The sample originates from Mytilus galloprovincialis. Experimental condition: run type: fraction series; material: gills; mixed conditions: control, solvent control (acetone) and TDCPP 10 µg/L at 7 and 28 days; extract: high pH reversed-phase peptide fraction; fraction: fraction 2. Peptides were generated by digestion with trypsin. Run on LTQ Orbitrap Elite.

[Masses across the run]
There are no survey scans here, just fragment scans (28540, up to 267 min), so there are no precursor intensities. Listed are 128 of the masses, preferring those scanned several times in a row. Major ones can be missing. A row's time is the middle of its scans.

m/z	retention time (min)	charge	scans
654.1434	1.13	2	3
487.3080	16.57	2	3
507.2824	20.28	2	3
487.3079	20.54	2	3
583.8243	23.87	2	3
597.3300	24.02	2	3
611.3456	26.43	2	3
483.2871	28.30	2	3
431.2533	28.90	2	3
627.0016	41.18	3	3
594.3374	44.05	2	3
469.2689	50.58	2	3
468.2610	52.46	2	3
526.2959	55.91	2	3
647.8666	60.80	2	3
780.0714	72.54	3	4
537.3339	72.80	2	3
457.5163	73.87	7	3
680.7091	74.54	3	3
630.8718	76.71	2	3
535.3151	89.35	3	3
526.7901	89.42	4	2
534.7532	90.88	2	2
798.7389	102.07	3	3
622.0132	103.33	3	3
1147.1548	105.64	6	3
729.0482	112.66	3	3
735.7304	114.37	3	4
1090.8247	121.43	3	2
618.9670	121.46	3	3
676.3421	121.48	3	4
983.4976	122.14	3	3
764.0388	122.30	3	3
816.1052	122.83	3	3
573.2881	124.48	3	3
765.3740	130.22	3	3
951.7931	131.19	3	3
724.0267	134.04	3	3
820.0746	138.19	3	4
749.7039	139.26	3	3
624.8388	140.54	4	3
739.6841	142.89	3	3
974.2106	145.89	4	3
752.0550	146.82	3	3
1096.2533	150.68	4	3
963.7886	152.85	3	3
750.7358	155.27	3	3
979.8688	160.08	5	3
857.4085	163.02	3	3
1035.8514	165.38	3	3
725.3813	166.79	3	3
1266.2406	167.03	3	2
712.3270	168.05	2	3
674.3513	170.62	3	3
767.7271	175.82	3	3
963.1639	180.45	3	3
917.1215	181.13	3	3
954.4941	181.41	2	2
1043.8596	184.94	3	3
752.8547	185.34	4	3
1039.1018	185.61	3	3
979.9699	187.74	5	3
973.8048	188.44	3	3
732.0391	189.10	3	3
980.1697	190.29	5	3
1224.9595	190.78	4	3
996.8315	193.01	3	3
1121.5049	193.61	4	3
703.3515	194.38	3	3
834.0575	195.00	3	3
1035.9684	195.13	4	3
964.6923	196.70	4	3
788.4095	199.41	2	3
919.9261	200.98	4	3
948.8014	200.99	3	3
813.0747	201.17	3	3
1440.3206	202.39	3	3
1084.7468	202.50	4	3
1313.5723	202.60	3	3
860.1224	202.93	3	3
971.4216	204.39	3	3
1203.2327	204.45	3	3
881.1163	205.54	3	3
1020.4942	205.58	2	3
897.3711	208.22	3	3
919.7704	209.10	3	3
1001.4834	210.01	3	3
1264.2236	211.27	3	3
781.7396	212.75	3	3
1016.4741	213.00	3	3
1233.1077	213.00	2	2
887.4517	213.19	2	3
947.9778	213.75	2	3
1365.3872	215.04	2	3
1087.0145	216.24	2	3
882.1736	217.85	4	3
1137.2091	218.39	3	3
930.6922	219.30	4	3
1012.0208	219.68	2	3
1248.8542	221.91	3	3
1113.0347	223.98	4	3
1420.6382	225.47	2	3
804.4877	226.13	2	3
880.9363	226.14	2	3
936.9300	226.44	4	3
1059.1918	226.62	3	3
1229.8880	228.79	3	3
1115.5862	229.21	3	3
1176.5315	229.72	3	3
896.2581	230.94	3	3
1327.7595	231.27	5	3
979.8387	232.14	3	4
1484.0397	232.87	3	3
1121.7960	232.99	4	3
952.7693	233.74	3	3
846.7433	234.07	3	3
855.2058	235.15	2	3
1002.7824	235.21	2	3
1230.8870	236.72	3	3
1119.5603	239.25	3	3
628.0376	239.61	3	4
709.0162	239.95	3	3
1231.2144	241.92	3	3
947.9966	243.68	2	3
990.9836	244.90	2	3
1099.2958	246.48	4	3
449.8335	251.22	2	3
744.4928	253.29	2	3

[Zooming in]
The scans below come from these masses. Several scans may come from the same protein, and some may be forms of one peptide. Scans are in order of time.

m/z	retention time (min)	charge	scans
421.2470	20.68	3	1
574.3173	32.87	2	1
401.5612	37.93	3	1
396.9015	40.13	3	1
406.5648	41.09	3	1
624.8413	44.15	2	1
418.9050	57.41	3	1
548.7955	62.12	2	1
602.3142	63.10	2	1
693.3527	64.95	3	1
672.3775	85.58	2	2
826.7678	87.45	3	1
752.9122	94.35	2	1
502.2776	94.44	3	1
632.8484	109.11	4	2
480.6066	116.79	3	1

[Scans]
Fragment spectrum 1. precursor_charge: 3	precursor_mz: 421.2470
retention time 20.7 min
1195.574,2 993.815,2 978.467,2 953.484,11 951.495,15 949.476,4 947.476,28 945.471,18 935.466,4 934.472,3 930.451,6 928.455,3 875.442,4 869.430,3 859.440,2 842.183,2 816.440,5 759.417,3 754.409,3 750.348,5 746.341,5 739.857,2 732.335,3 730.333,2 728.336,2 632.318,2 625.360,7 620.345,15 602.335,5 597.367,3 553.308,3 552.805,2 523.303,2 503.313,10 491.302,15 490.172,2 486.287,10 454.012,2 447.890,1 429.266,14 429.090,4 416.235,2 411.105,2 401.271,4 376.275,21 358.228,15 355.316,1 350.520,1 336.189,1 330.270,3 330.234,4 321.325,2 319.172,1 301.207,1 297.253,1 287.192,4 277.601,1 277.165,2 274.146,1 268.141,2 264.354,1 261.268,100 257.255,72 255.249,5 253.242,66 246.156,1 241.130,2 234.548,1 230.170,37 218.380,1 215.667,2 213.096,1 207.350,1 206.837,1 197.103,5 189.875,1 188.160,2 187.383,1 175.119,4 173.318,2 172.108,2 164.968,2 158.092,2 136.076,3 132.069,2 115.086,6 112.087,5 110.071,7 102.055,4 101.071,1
Assignment: (tmt)-GAAGREDK(tmt) [0.99]
From: Tubulin polymerization-promoting protein family member 3 (MGAL_10B070910, A0A8B6EIH5)
Interpreted peaks:
m/z 102.06: imm E
m/z 112.09: imm R-NH3
m/z 230.17: intact tag
m/z 246.16: y2^2
m/z 287.19: b1
m/z 330.23: a2
m/z 358.23: b2
m/z 376.28: y1
m/z 401.27: a3
m/z 429.27: b3
m/z 486.29: b4
m/z 491.30: y2
m/z 602.34: y3-H2O
m/z 620.35: y3
m/z 625.36: b5-NH3
m/z 754.41: b6-NH3
m/z 759.42: y4-NH3
m/z 816.44: y5-NH3
m/z 869.43: b7-NH3

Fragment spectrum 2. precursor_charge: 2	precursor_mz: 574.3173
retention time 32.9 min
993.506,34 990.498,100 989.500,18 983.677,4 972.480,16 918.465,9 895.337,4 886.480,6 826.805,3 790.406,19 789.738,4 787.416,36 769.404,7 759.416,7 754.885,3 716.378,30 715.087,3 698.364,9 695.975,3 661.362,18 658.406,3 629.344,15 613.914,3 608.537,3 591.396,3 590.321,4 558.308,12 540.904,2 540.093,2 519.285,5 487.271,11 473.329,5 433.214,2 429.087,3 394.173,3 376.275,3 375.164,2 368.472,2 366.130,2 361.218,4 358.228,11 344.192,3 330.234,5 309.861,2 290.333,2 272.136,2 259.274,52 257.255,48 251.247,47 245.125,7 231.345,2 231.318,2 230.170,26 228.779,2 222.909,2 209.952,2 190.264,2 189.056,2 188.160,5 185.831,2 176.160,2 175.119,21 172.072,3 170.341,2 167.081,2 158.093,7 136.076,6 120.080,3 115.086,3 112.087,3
Assignment: (tmt)-QEAASAVSR [0.99]
From: VWFA domain-containing protein (MGAL_10B052808, A0A8B6CB10)
Interpreted peaks:
m/z 112.09: imm R-NH3
m/z 158.09: y1-NH3
m/z 175.12: y1
m/z 230.17: intact tag
m/z 245.13: y2-NH3
m/z 330.23: a1
m/z 344.19: y3-NH3
m/z 358.23: b1
m/z 361.22: y3
m/z 487.27: b2
m/z 519.29: y5
m/z 558.31: b3
m/z 590.32: y6
m/z 629.34: b4
m/z 661.36: y7
m/z 698.36: b5-H2O
m/z 716.38: b5
m/z 759.42: a6
m/z 769.40: b6-H2O
m/z 787.42: b6
m/z 790.41: y8
m/z 886.48: b7

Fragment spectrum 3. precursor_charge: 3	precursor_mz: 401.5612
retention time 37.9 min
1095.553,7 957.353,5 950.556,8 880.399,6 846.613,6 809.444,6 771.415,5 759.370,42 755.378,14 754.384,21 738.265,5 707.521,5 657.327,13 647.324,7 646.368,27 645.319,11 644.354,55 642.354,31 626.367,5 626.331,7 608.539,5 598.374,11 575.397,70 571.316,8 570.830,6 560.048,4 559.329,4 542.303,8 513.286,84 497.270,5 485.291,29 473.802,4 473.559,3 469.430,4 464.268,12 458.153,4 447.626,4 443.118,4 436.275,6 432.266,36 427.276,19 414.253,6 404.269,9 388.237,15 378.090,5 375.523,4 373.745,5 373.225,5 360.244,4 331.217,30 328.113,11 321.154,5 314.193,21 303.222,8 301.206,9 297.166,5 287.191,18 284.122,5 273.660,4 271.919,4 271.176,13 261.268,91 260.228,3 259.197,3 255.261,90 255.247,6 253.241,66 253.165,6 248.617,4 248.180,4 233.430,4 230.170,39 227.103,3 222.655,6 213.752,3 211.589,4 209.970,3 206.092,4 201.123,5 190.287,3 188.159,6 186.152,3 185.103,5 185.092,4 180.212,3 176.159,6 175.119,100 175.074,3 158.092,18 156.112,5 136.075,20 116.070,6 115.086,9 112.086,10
Assignment: (tmt)-TTPDDLRR [0.95]
From: Splicing factor, arginine/serine-rich 2 (MGAL_10B030242, A0A8B6D9Q5)
Interpreted peaks:
m/z 112.09: imm R-NH3
m/z 158.09: y1-NH3
m/z 175.12: y1
m/z 222.66: y3^2
m/z 230.17: intact tag
m/z 303.22: a1
m/z 314.19: y2-NH3
m/z 328.11: internal-PDD
m/z 331.22: b1
m/z 404.27: a2
m/z 414.25: b2-H2O
m/z 427.28: y3-NH3
m/z 432.27: b2
m/z 542.30: y4-NH3
m/z 559.33: y4
m/z 626.33: b4-H2O
m/z 657.33: y5-NH3
m/z 754.38: y6-NH3
m/z 759.37: b5
m/z 771.42: y6

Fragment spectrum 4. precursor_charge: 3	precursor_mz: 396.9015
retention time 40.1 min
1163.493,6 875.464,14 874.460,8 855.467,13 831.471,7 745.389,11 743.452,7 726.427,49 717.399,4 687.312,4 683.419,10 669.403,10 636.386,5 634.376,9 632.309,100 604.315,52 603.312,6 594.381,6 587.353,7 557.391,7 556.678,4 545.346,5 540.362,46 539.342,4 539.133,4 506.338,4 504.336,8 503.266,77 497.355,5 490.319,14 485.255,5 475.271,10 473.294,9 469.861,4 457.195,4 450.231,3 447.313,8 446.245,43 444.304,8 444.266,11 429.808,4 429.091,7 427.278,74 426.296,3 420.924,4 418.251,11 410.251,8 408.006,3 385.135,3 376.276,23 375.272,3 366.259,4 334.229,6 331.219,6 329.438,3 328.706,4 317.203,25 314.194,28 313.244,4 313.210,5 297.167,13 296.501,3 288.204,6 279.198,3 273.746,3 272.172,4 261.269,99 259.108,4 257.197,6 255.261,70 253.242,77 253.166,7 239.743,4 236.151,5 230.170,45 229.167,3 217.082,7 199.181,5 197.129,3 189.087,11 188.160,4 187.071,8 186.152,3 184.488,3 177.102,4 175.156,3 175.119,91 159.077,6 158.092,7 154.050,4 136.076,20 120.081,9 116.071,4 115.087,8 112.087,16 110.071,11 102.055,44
Assignment: (tmt)-SEGEIIRR [0.95]
From: Coiled-coil domain-containing protein 40 (MGAL_10B003440, A0A8B6EYH3)
Interpreted peaks:
m/z 102.06: imm E
m/z 112.09: imm R-NH3
m/z 158.09: y1-NH3
m/z 159.08: internal-EG-CO
m/z 175.12: y1
m/z 187.07: internal-EG
m/z 230.17: intact tag
m/z 279.20: y4^2
m/z 313.21: y2-H2O
m/z 314.19: y2-NH3
m/z 317.20: b1
m/z 331.22: y2
m/z 418.25: a2
m/z 426.30: y3-H2O
m/z 427.28: y3-NH3
m/z 444.30: y3
m/z 446.25: b2
m/z 475.27: a3
m/z 485.26: b3-H2O
m/z 503.27: b3
m/z 540.36: y4-NH3
m/z 557.39: y4
m/z 604.32: a4
m/z 632.31: b4
m/z 669.40: y5-NH3
m/z 717.40: a5
m/z 726.43: y6-NH3
m/z 743.45: y6
m/z 745.39: b5
m/z 855.47: y7-NH3

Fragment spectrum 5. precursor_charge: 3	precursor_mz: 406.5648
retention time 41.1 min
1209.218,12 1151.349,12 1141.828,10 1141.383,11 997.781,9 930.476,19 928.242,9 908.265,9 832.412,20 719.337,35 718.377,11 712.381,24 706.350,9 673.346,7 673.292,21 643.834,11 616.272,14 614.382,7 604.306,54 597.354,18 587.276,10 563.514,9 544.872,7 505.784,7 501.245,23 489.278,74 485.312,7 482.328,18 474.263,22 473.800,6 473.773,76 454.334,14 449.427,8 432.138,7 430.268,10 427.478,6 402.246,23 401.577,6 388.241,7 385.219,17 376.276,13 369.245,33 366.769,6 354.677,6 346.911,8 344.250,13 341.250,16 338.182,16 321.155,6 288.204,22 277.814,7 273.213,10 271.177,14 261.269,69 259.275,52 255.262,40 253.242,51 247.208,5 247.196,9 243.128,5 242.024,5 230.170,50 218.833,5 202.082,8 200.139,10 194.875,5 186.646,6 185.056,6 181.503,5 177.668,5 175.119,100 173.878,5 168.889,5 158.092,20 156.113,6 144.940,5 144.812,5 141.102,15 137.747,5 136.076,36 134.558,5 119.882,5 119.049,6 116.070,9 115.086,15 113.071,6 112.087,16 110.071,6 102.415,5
Assignment: (tmt)-RIDDSNIR [0.99]
From: receptor protein-tyrosine kinase (MGAL_10B044422, A0A8B6DH21)
Interpreted peaks:
m/z 112.09: imm R-NH3
m/z 158.09: y1-NH3
m/z 175.12: y1
m/z 230.17: intact tag
m/z 271.18: y2-NH3
m/z 288.20: y2
m/z 385.22: y3-NH3
m/z 402.25: y3
m/z 432.14: internal-DDSN
m/z 482.33: b2-NH3
m/z 489.28: y4
m/z 587.28: y5-NH3
m/z 597.35: b3-NH3
m/z 604.31: y5
m/z 614.38: b3
m/z 712.38: b4-NH3
m/z 719.34: y6
m/z 832.41: y7
m/z 930.48: b6

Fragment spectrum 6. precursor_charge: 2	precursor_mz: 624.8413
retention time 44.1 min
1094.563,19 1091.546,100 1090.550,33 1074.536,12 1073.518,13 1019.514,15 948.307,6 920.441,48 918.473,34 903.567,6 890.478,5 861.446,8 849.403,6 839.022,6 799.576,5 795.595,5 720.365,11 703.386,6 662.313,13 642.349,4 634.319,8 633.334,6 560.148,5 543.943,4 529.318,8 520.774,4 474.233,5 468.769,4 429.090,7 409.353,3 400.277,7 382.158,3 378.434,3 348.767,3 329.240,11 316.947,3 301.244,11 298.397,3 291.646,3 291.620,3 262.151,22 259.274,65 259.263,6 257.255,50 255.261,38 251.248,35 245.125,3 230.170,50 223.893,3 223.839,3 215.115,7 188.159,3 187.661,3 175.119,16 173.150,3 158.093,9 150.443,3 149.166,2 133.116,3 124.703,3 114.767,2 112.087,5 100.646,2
Assignment: (tmt)-VAQ(deam)SSTGGVGR [0.99]
From: Tubulin polymerization-promoting protein family member 3 (MGAL_10B070910, A0A8B6EIH5)
Interpreted peaks:
m/z 112.09: imm R-NH3
m/z 158.09: y1-NH3
m/z 175.12: y1
m/z 215.12: y2-NH3
m/z 230.17: intact tag
m/z 301.24: a1
m/z 329.24: b1
m/z 400.28: b2
m/z 529.32: b3
m/z 633.33: y7
m/z 703.39: b5
m/z 720.37: y8
m/z 849.40: y9
m/z 861.45: b7
m/z 890.48: a8
m/z 918.47: b8
m/z 920.44: y10

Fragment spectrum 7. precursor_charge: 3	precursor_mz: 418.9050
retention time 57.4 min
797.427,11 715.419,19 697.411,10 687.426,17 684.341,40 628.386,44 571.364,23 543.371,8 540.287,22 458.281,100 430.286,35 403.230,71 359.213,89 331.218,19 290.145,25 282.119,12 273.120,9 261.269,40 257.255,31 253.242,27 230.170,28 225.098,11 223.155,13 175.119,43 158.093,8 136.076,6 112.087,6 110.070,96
Assignment: (tmt)-EVLGSHIDR [0.99]
From: Transportin-1 (MGAL_10B025294, A0A8B6FZN2)
Interpreted peaks:
m/z 110.07: imm H
m/z 112.09: imm R-NH3
m/z 158.09: y1-NH3
m/z 175.12: y1
m/z 225.10: internal-SH
m/z 230.17: intact tag
m/z 273.12: y2-NH3
m/z 282.12: internal-GSH
m/z 290.15: y2
m/z 331.22: a1
m/z 359.21: b1
m/z 403.23: y3
m/z 430.29: a2
m/z 458.28: b2
m/z 540.29: y4
m/z 543.37: a3
m/z 571.36: b3
m/z 628.39: b4
m/z 684.34: y6
m/z 687.43: a5
m/z 697.41: b5-H2O
m/z 715.42: b5
m/z 797.43: y7

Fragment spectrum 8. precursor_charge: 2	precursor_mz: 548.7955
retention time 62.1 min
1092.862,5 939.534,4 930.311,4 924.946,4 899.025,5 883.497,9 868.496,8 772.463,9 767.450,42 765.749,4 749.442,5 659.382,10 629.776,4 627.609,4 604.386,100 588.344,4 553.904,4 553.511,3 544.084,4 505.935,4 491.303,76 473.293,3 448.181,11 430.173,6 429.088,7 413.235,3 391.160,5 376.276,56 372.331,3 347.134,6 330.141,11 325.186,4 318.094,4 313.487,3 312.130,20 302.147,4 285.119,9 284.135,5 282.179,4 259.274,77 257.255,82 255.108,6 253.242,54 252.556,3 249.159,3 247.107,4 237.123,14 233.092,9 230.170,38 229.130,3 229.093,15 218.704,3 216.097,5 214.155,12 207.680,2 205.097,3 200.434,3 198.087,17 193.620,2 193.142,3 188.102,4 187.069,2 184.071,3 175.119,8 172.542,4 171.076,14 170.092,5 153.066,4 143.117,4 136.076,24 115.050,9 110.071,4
Assignment: GGNTYLDK(tmt) [0.99]
From: VWFA domain-containing protein (MGAL_10B052808, A0A8B6CB10)
Interpreted peaks:
m/z 115.05: b2
m/z 136.08: imm Y
m/z 188.10: internal-NT-CO
m/z 198.09: internal-NT-H2O
m/z 216.10: internal-NT
m/z 229.09: b3
m/z 230.17: intact tag
m/z 302.15: a4
m/z 312.13: b4-H2O
m/z 330.14: b4
m/z 376.28: y1
m/z 473.29: y2-H2O
m/z 491.30: y2
m/z 604.39: y3
m/z 749.44: y4-H2O
m/z 767.45: y4
m/z 868.50: y5

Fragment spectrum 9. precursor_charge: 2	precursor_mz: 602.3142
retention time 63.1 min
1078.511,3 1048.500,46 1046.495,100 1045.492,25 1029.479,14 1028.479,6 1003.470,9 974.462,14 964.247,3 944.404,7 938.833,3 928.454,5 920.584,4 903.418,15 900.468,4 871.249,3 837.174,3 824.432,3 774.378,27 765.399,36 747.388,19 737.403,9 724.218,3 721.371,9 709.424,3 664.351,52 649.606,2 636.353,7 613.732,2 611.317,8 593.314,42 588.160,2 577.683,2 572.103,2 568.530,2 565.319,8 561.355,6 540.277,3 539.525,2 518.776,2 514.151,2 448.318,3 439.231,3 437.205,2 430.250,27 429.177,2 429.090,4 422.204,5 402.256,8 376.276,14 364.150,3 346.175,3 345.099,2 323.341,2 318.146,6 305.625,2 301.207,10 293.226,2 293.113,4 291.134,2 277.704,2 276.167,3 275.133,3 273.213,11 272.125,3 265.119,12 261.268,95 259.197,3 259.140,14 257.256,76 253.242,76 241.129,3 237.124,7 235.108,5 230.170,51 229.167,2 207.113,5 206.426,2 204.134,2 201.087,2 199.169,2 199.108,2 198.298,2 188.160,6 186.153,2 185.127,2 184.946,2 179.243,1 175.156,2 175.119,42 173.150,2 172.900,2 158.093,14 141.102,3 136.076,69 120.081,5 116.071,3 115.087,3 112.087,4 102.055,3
Assignment: (tmt)-AEYATYTR [0.99]
From: Coiled-coil domain-containing protein 40 (MGAL_10B003440, A0A8B6EYH3)
Interpreted peaks:
m/z 102.06: imm E
m/z 112.09: imm R-NH3
m/z 136.08: imm Y
m/z 158.09: y1-NH3
m/z 175.12: y1
m/z 230.17: intact tag
m/z 259.14: y2-NH3
m/z 273.21: a1
m/z 276.17: y2
m/z 301.21: b1
m/z 364.15: internal-EYA
m/z 402.26: a2
m/z 422.20: y3-NH3
m/z 430.25: b2
m/z 437.21: internal-ATYT
m/z 439.23: y3
m/z 540.28: y4
m/z 565.32: a3
m/z 593.31: b3
m/z 611.32: y5
m/z 636.35: a4
m/z 664.35: b4
m/z 737.40: a5
m/z 747.39: b5-H2O
m/z 765.40: b5
m/z 774.38: y6
m/z 900.47: a6
m/z 903.42: y7
m/z 928.45: b6

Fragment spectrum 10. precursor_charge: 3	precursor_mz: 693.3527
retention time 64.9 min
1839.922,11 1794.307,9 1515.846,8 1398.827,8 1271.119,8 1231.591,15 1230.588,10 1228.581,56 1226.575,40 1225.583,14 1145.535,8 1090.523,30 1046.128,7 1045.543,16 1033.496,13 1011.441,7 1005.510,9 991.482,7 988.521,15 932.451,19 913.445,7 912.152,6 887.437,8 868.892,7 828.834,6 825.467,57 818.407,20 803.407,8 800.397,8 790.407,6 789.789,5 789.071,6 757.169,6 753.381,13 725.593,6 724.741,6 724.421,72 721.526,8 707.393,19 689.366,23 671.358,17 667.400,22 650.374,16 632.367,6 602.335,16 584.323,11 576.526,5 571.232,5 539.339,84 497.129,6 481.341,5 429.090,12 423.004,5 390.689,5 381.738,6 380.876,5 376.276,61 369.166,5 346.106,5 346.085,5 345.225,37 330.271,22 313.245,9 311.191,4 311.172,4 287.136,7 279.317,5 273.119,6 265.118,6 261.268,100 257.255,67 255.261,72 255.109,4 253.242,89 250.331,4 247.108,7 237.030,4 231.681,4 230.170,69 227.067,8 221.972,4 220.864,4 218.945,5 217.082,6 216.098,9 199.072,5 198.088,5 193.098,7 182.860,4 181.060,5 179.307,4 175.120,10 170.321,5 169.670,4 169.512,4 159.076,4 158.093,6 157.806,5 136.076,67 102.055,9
Assignment: EDK(tmt)SENTGYTGQYK(tmt) [0.99]
From: Tubulin polymerization-promoting protein family member 3 (MGAL_10B070910, A0A8B6EIH5)
Interpreted peaks:
m/z 102.06: a1
m/z 136.08: imm Y
m/z 217.08: a2
m/z 227.07: b2-H2O
m/z 230.17: intact tag
m/z 255.11: internal-NTG-H2O
m/z 273.12: internal-NTG
m/z 287.14: internal-TGQ
m/z 376.28: y1
m/z 539.34: y2
m/z 584.32: b3-H2O
m/z 602.34: b3
m/z 650.37: y3-NH3
m/z 667.40: y3
m/z 671.36: b4-H2O
m/z 689.37: b4
m/z 707.39: y4-NH3
m/z 724.42: y4
m/z 800.40: b5-H2O
m/z 818.41: b5
m/z 825.47: y5
m/z 932.45: b6
m/z 988.52: y6
m/z 1005.51: a7
m/z 1033.50: b7
m/z 1045.54: y7
m/z 1090.52: b8

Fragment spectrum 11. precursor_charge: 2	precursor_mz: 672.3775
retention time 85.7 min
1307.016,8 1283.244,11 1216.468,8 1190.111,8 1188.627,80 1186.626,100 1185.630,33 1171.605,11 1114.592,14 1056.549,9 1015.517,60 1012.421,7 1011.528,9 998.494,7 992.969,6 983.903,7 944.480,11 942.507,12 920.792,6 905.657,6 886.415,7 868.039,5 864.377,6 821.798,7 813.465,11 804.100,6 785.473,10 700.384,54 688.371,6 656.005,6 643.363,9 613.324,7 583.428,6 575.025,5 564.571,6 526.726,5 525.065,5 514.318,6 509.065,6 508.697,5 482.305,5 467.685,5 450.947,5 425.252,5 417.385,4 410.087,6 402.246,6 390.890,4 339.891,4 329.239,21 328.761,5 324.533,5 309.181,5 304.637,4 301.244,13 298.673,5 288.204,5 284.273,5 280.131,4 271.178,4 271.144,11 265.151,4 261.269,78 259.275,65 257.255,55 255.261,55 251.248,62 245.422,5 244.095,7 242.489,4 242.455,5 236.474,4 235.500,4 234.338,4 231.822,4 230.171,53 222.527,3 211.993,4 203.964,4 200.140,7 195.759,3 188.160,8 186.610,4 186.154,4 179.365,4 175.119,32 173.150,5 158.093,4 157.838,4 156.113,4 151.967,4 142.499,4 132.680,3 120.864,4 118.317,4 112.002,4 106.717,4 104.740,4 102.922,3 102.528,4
Assignment: (tmt)-VANEGIENIR [0.99]
From: ATP-binding cassette, subfamily B (MDR/TAP), member 1 (MGAL_10B000800, A0A8B6DW57)
Interpreted peaks:
m/z 158.09: y1-NH3
m/z 175.12: y1
m/z 230.17: intact tag
m/z 271.18: y2-NH3
m/z 288.20: y2
m/z 301.24: a1
m/z 329.24: b1
m/z 402.25: y3
m/z 514.32: b3
m/z 643.36: b4
m/z 700.38: b5
m/z 785.47: a6
m/z 813.47: b6
m/z 942.51: b7
m/z 944.48: y8
m/z 998.49: y9-NH3
m/z 1015.52: y9
m/z 1056.55: b8

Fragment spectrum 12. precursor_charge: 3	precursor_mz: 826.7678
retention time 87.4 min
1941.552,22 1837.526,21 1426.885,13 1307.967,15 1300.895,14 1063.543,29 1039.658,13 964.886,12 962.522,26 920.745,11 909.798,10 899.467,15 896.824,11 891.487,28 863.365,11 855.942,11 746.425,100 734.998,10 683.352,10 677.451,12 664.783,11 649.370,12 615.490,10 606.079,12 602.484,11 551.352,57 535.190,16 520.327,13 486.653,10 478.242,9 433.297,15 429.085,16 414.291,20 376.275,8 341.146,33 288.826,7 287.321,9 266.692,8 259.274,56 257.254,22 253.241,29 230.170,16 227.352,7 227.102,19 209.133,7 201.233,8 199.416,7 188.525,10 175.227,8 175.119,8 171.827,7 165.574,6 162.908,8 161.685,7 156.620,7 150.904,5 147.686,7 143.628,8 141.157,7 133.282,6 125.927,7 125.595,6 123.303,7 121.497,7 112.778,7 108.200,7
Assignment: (tmt)-AIHPENAPENISTEPESGK(tmt) [0.99]
From: peptidylglycine monooxygenase (MGAL_10B050648, A0A8B6CK42)
Interpreted peaks:
m/z 230.17: intact tag
m/z 341.15: internal-PEN
m/z 376.28: y1
m/z 414.29: b2
m/z 433.30: y2
m/z 520.33: y3
m/z 551.35: b3
m/z 649.37: y4
m/z 746.43: y5
m/z 891.49: b6
m/z 962.52: b7
m/z 1063.54: y8

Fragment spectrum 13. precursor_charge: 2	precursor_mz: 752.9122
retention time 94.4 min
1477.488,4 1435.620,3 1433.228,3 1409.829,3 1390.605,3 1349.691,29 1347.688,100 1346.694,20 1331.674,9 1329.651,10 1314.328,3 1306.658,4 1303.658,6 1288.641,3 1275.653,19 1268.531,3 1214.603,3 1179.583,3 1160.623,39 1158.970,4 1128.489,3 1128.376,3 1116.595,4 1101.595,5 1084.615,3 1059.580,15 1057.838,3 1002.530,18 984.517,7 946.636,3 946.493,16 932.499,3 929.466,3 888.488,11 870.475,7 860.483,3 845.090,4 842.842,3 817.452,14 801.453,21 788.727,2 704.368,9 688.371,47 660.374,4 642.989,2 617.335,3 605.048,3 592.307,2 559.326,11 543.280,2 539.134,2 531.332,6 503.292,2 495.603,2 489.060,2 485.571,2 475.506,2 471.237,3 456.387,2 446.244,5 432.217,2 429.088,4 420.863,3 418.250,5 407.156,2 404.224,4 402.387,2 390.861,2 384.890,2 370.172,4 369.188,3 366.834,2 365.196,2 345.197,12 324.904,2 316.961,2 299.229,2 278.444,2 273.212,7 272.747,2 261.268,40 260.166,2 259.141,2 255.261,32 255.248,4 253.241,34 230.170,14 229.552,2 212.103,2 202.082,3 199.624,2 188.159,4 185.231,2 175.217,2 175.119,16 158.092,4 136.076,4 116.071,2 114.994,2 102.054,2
Assignment: (tmt)-DTLEISNVQTR [0.99]
From: Coiled-coil domain-containing protein 40 (MGAL_10B003440, A0A8B6EYH3)
Interpreted peaks:
m/z 102.05: imm E
m/z 158.09: y1-NH3
m/z 175.12: y1
m/z 230.17: intact tag
m/z 259.14: y2-NH3
m/z 345.20: b1
m/z 404.22: y3
m/z 418.25: a2
m/z 446.24: b2
m/z 503.29: y4
m/z 531.33: a3
m/z 559.33: b3
m/z 617.34: y5
m/z 660.37: a4
m/z 688.37: b4
m/z 704.37: y6
m/z 801.45: b5
m/z 817.45: y7
m/z 870.48: b6-H2O
m/z 888.49: b6
m/z 929.47: y8-NH3
m/z 946.49: y8
m/z 984.52: b7-H2O
m/z 1002.53: b7
m/z 1059.58: y9
m/z 1101.60: b8
m/z 1160.62: y10

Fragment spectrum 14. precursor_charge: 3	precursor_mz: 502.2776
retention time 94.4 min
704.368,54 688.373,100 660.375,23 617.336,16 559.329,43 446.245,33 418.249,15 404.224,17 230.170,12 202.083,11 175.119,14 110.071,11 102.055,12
The same neutral mass as scan 13, in a different charge state and at about the same time. The peaks in common include that scan's b2, b3, b4, y1, y3, y5 and y6.
Assignment: (tmt)-DTLEISNVQTR [0.99]
From: Coiled-coil domain-containing protein 40 (MGAL_10B003440, A0A8B6EYH3)
Interpreted peaks:
m/z 102.06: imm E
m/z 175.12: y1
m/z 202.08: internal-SN
m/z 230.17: intact tag
m/z 404.22: y3
m/z 418.25: a2
m/z 446.25: b2
m/z 559.33: b3
m/z 617.34: y5
m/z 660.38: a4
m/z 688.37: b4
m/z 704.37: y6

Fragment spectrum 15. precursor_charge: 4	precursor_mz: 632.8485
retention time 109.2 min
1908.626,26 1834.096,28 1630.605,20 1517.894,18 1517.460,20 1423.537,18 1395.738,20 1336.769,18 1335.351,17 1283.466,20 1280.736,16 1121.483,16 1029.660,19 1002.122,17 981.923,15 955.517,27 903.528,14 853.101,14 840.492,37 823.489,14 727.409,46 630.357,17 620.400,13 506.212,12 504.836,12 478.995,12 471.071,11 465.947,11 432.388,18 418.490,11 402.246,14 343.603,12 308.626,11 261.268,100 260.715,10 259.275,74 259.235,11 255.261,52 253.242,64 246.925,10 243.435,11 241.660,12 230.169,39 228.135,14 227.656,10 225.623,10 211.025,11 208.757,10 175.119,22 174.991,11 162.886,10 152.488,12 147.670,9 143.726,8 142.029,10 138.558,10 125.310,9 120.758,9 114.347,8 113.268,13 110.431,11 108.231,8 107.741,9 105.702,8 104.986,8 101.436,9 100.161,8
Assignment: (tmt)-EVRDN(deam)GDTK(tmt)VDLPIDQVR [0.80]; or something unlisted [0.20]
From: Doublecortin domain-containing protein (MGAL_10B071008, A0A8B6FSL6), if the peptide is right
Interpreted peaks:
m/z 175.12: y1
m/z 230.17: intact tag
m/z 402.25: y3
m/z 630.36: y5
m/z 727.41: y6
m/z 840.49: y7
m/z 955.52: y8

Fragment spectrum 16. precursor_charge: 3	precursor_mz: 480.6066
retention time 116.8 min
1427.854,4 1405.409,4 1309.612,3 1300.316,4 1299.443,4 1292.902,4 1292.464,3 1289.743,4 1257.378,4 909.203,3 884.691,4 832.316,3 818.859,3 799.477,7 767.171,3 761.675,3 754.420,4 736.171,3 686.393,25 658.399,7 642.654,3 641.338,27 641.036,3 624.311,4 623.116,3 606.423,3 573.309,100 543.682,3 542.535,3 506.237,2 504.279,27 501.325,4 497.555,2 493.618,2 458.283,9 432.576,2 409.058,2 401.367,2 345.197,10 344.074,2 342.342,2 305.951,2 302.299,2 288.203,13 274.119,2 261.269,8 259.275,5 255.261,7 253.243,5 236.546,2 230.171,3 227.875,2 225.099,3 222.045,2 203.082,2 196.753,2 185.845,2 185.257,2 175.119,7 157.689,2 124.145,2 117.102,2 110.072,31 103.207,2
Assignment: (tmt)-DLDIIHSELR [0.99]
From: Obg-like ATPase 1 (MGAL_10B076908, A0A8B6FBK7)
Interpreted peaks:
m/z 110.07: imm H
m/z 175.12: y1
m/z 225.10: internal-HS
m/z 230.17: intact tag
m/z 288.20: y2
m/z 345.20: b1
m/z 458.28: b2
m/z 504.28: y4
m/z 573.31: b3
m/z 624.31: y5-NH3
m/z 641.34: y5
m/z 658.40: a4
m/z 686.39: b4
m/z 754.42: y6
m/z 799.48: b5

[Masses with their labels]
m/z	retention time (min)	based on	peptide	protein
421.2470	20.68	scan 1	(tmt)-GAAGREDK(tmt)	Tubulin polymerization-promoting protein family member 3 (A0A8B6EIH5)
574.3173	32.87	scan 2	(tmt)-QEAASAVSR	VWFA domain-containing protein (A0A8B6CB10)
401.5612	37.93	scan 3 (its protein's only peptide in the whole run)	(tmt)-TTPDDLRR	Splicing factor, arginine/serine-rich 2 (A0A8B6D9Q5) (rests on one peptide)
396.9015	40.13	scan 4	(tmt)-SEGEIIRR	Coiled-coil domain-containing protein 40 (A0A8B6EYH3)
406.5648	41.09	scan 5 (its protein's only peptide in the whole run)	(tmt)-RIDDSNIR	receptor protein-tyrosine kinase (A0A8B6DH21) (rests on one peptide)
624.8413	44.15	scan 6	(tmt)-VAQ(deam)SSTGGVGR	Tubulin polymerization-promoting protein family member 3 (A0A8B6EIH5)
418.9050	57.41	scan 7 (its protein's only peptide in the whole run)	(tmt)-EVLGSHIDR	Transportin-1 (A0A8B6FZN2) (rests on one peptide)
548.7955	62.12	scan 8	GGNTYLDK(tmt)	VWFA domain-containing protein (A0A8B6CB10)
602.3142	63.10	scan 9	(tmt)-AEYATYTR	Coiled-coil domain-containing protein 40 (A0A8B6EYH3)
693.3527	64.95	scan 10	EDK(tmt)SENTGYTGQYK(tmt)	Tubulin polymerization-promoting protein family member 3 (A0A8B6EIH5)
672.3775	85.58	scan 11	(tmt)-VANEGIENIR	ATP-binding cassette, subfamily B (MDR/TAP), member 1 (A0A8B6DW57)
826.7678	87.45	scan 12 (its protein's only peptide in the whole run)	(tmt)-AIHPENAPENISTEPESGK(tmt)	peptidylglycine monooxygenase (A0A8B6CK42) (rests on one peptide)
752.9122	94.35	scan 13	(tmt)-DTLEISNVQTR	Coiled-coil domain-containing protein 40 (A0A8B6EYH3)
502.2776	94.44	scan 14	(tmt)-DTLEISNVQTR	Coiled-coil domain-containing protein 40 (A0A8B6EYH3)
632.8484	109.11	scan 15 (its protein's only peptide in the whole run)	(tmt)-EVRDN(deam)GDTK(tmt)VDLPIDQVR (uncertain)	Doublecortin domain-containing protein (A0A8B6FSL6), if the peptide is right (rests on one peptide)
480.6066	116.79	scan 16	(tmt)-DLDIIHSELR	Obg-like ATPase 1 (A0A8B6FBK7)

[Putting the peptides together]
- Scans 1, 6 and 10: 3 peptides of Tubulin polymerization-promoting protein family member 3 (MGAL_10B070910, A0A8B6EIH5). These scans cover residues 120-130 and 153-171 of its 179 residues.
- Scans 2 and 8: 2 peptides of VWFA domain-containing protein (MGAL_10B052808, A0A8B6CB10). These scans cover residues 323-331 and 336-343 of its 443 residues.
- Scans 4, 9, 13 and 14: 3 peptides of Coiled-coil domain-containing protein 40 (MGAL_10B003440, A0A8B6EYH3). These scans cover residues 111-118, 207-217 and 242-249 of its 671 residues.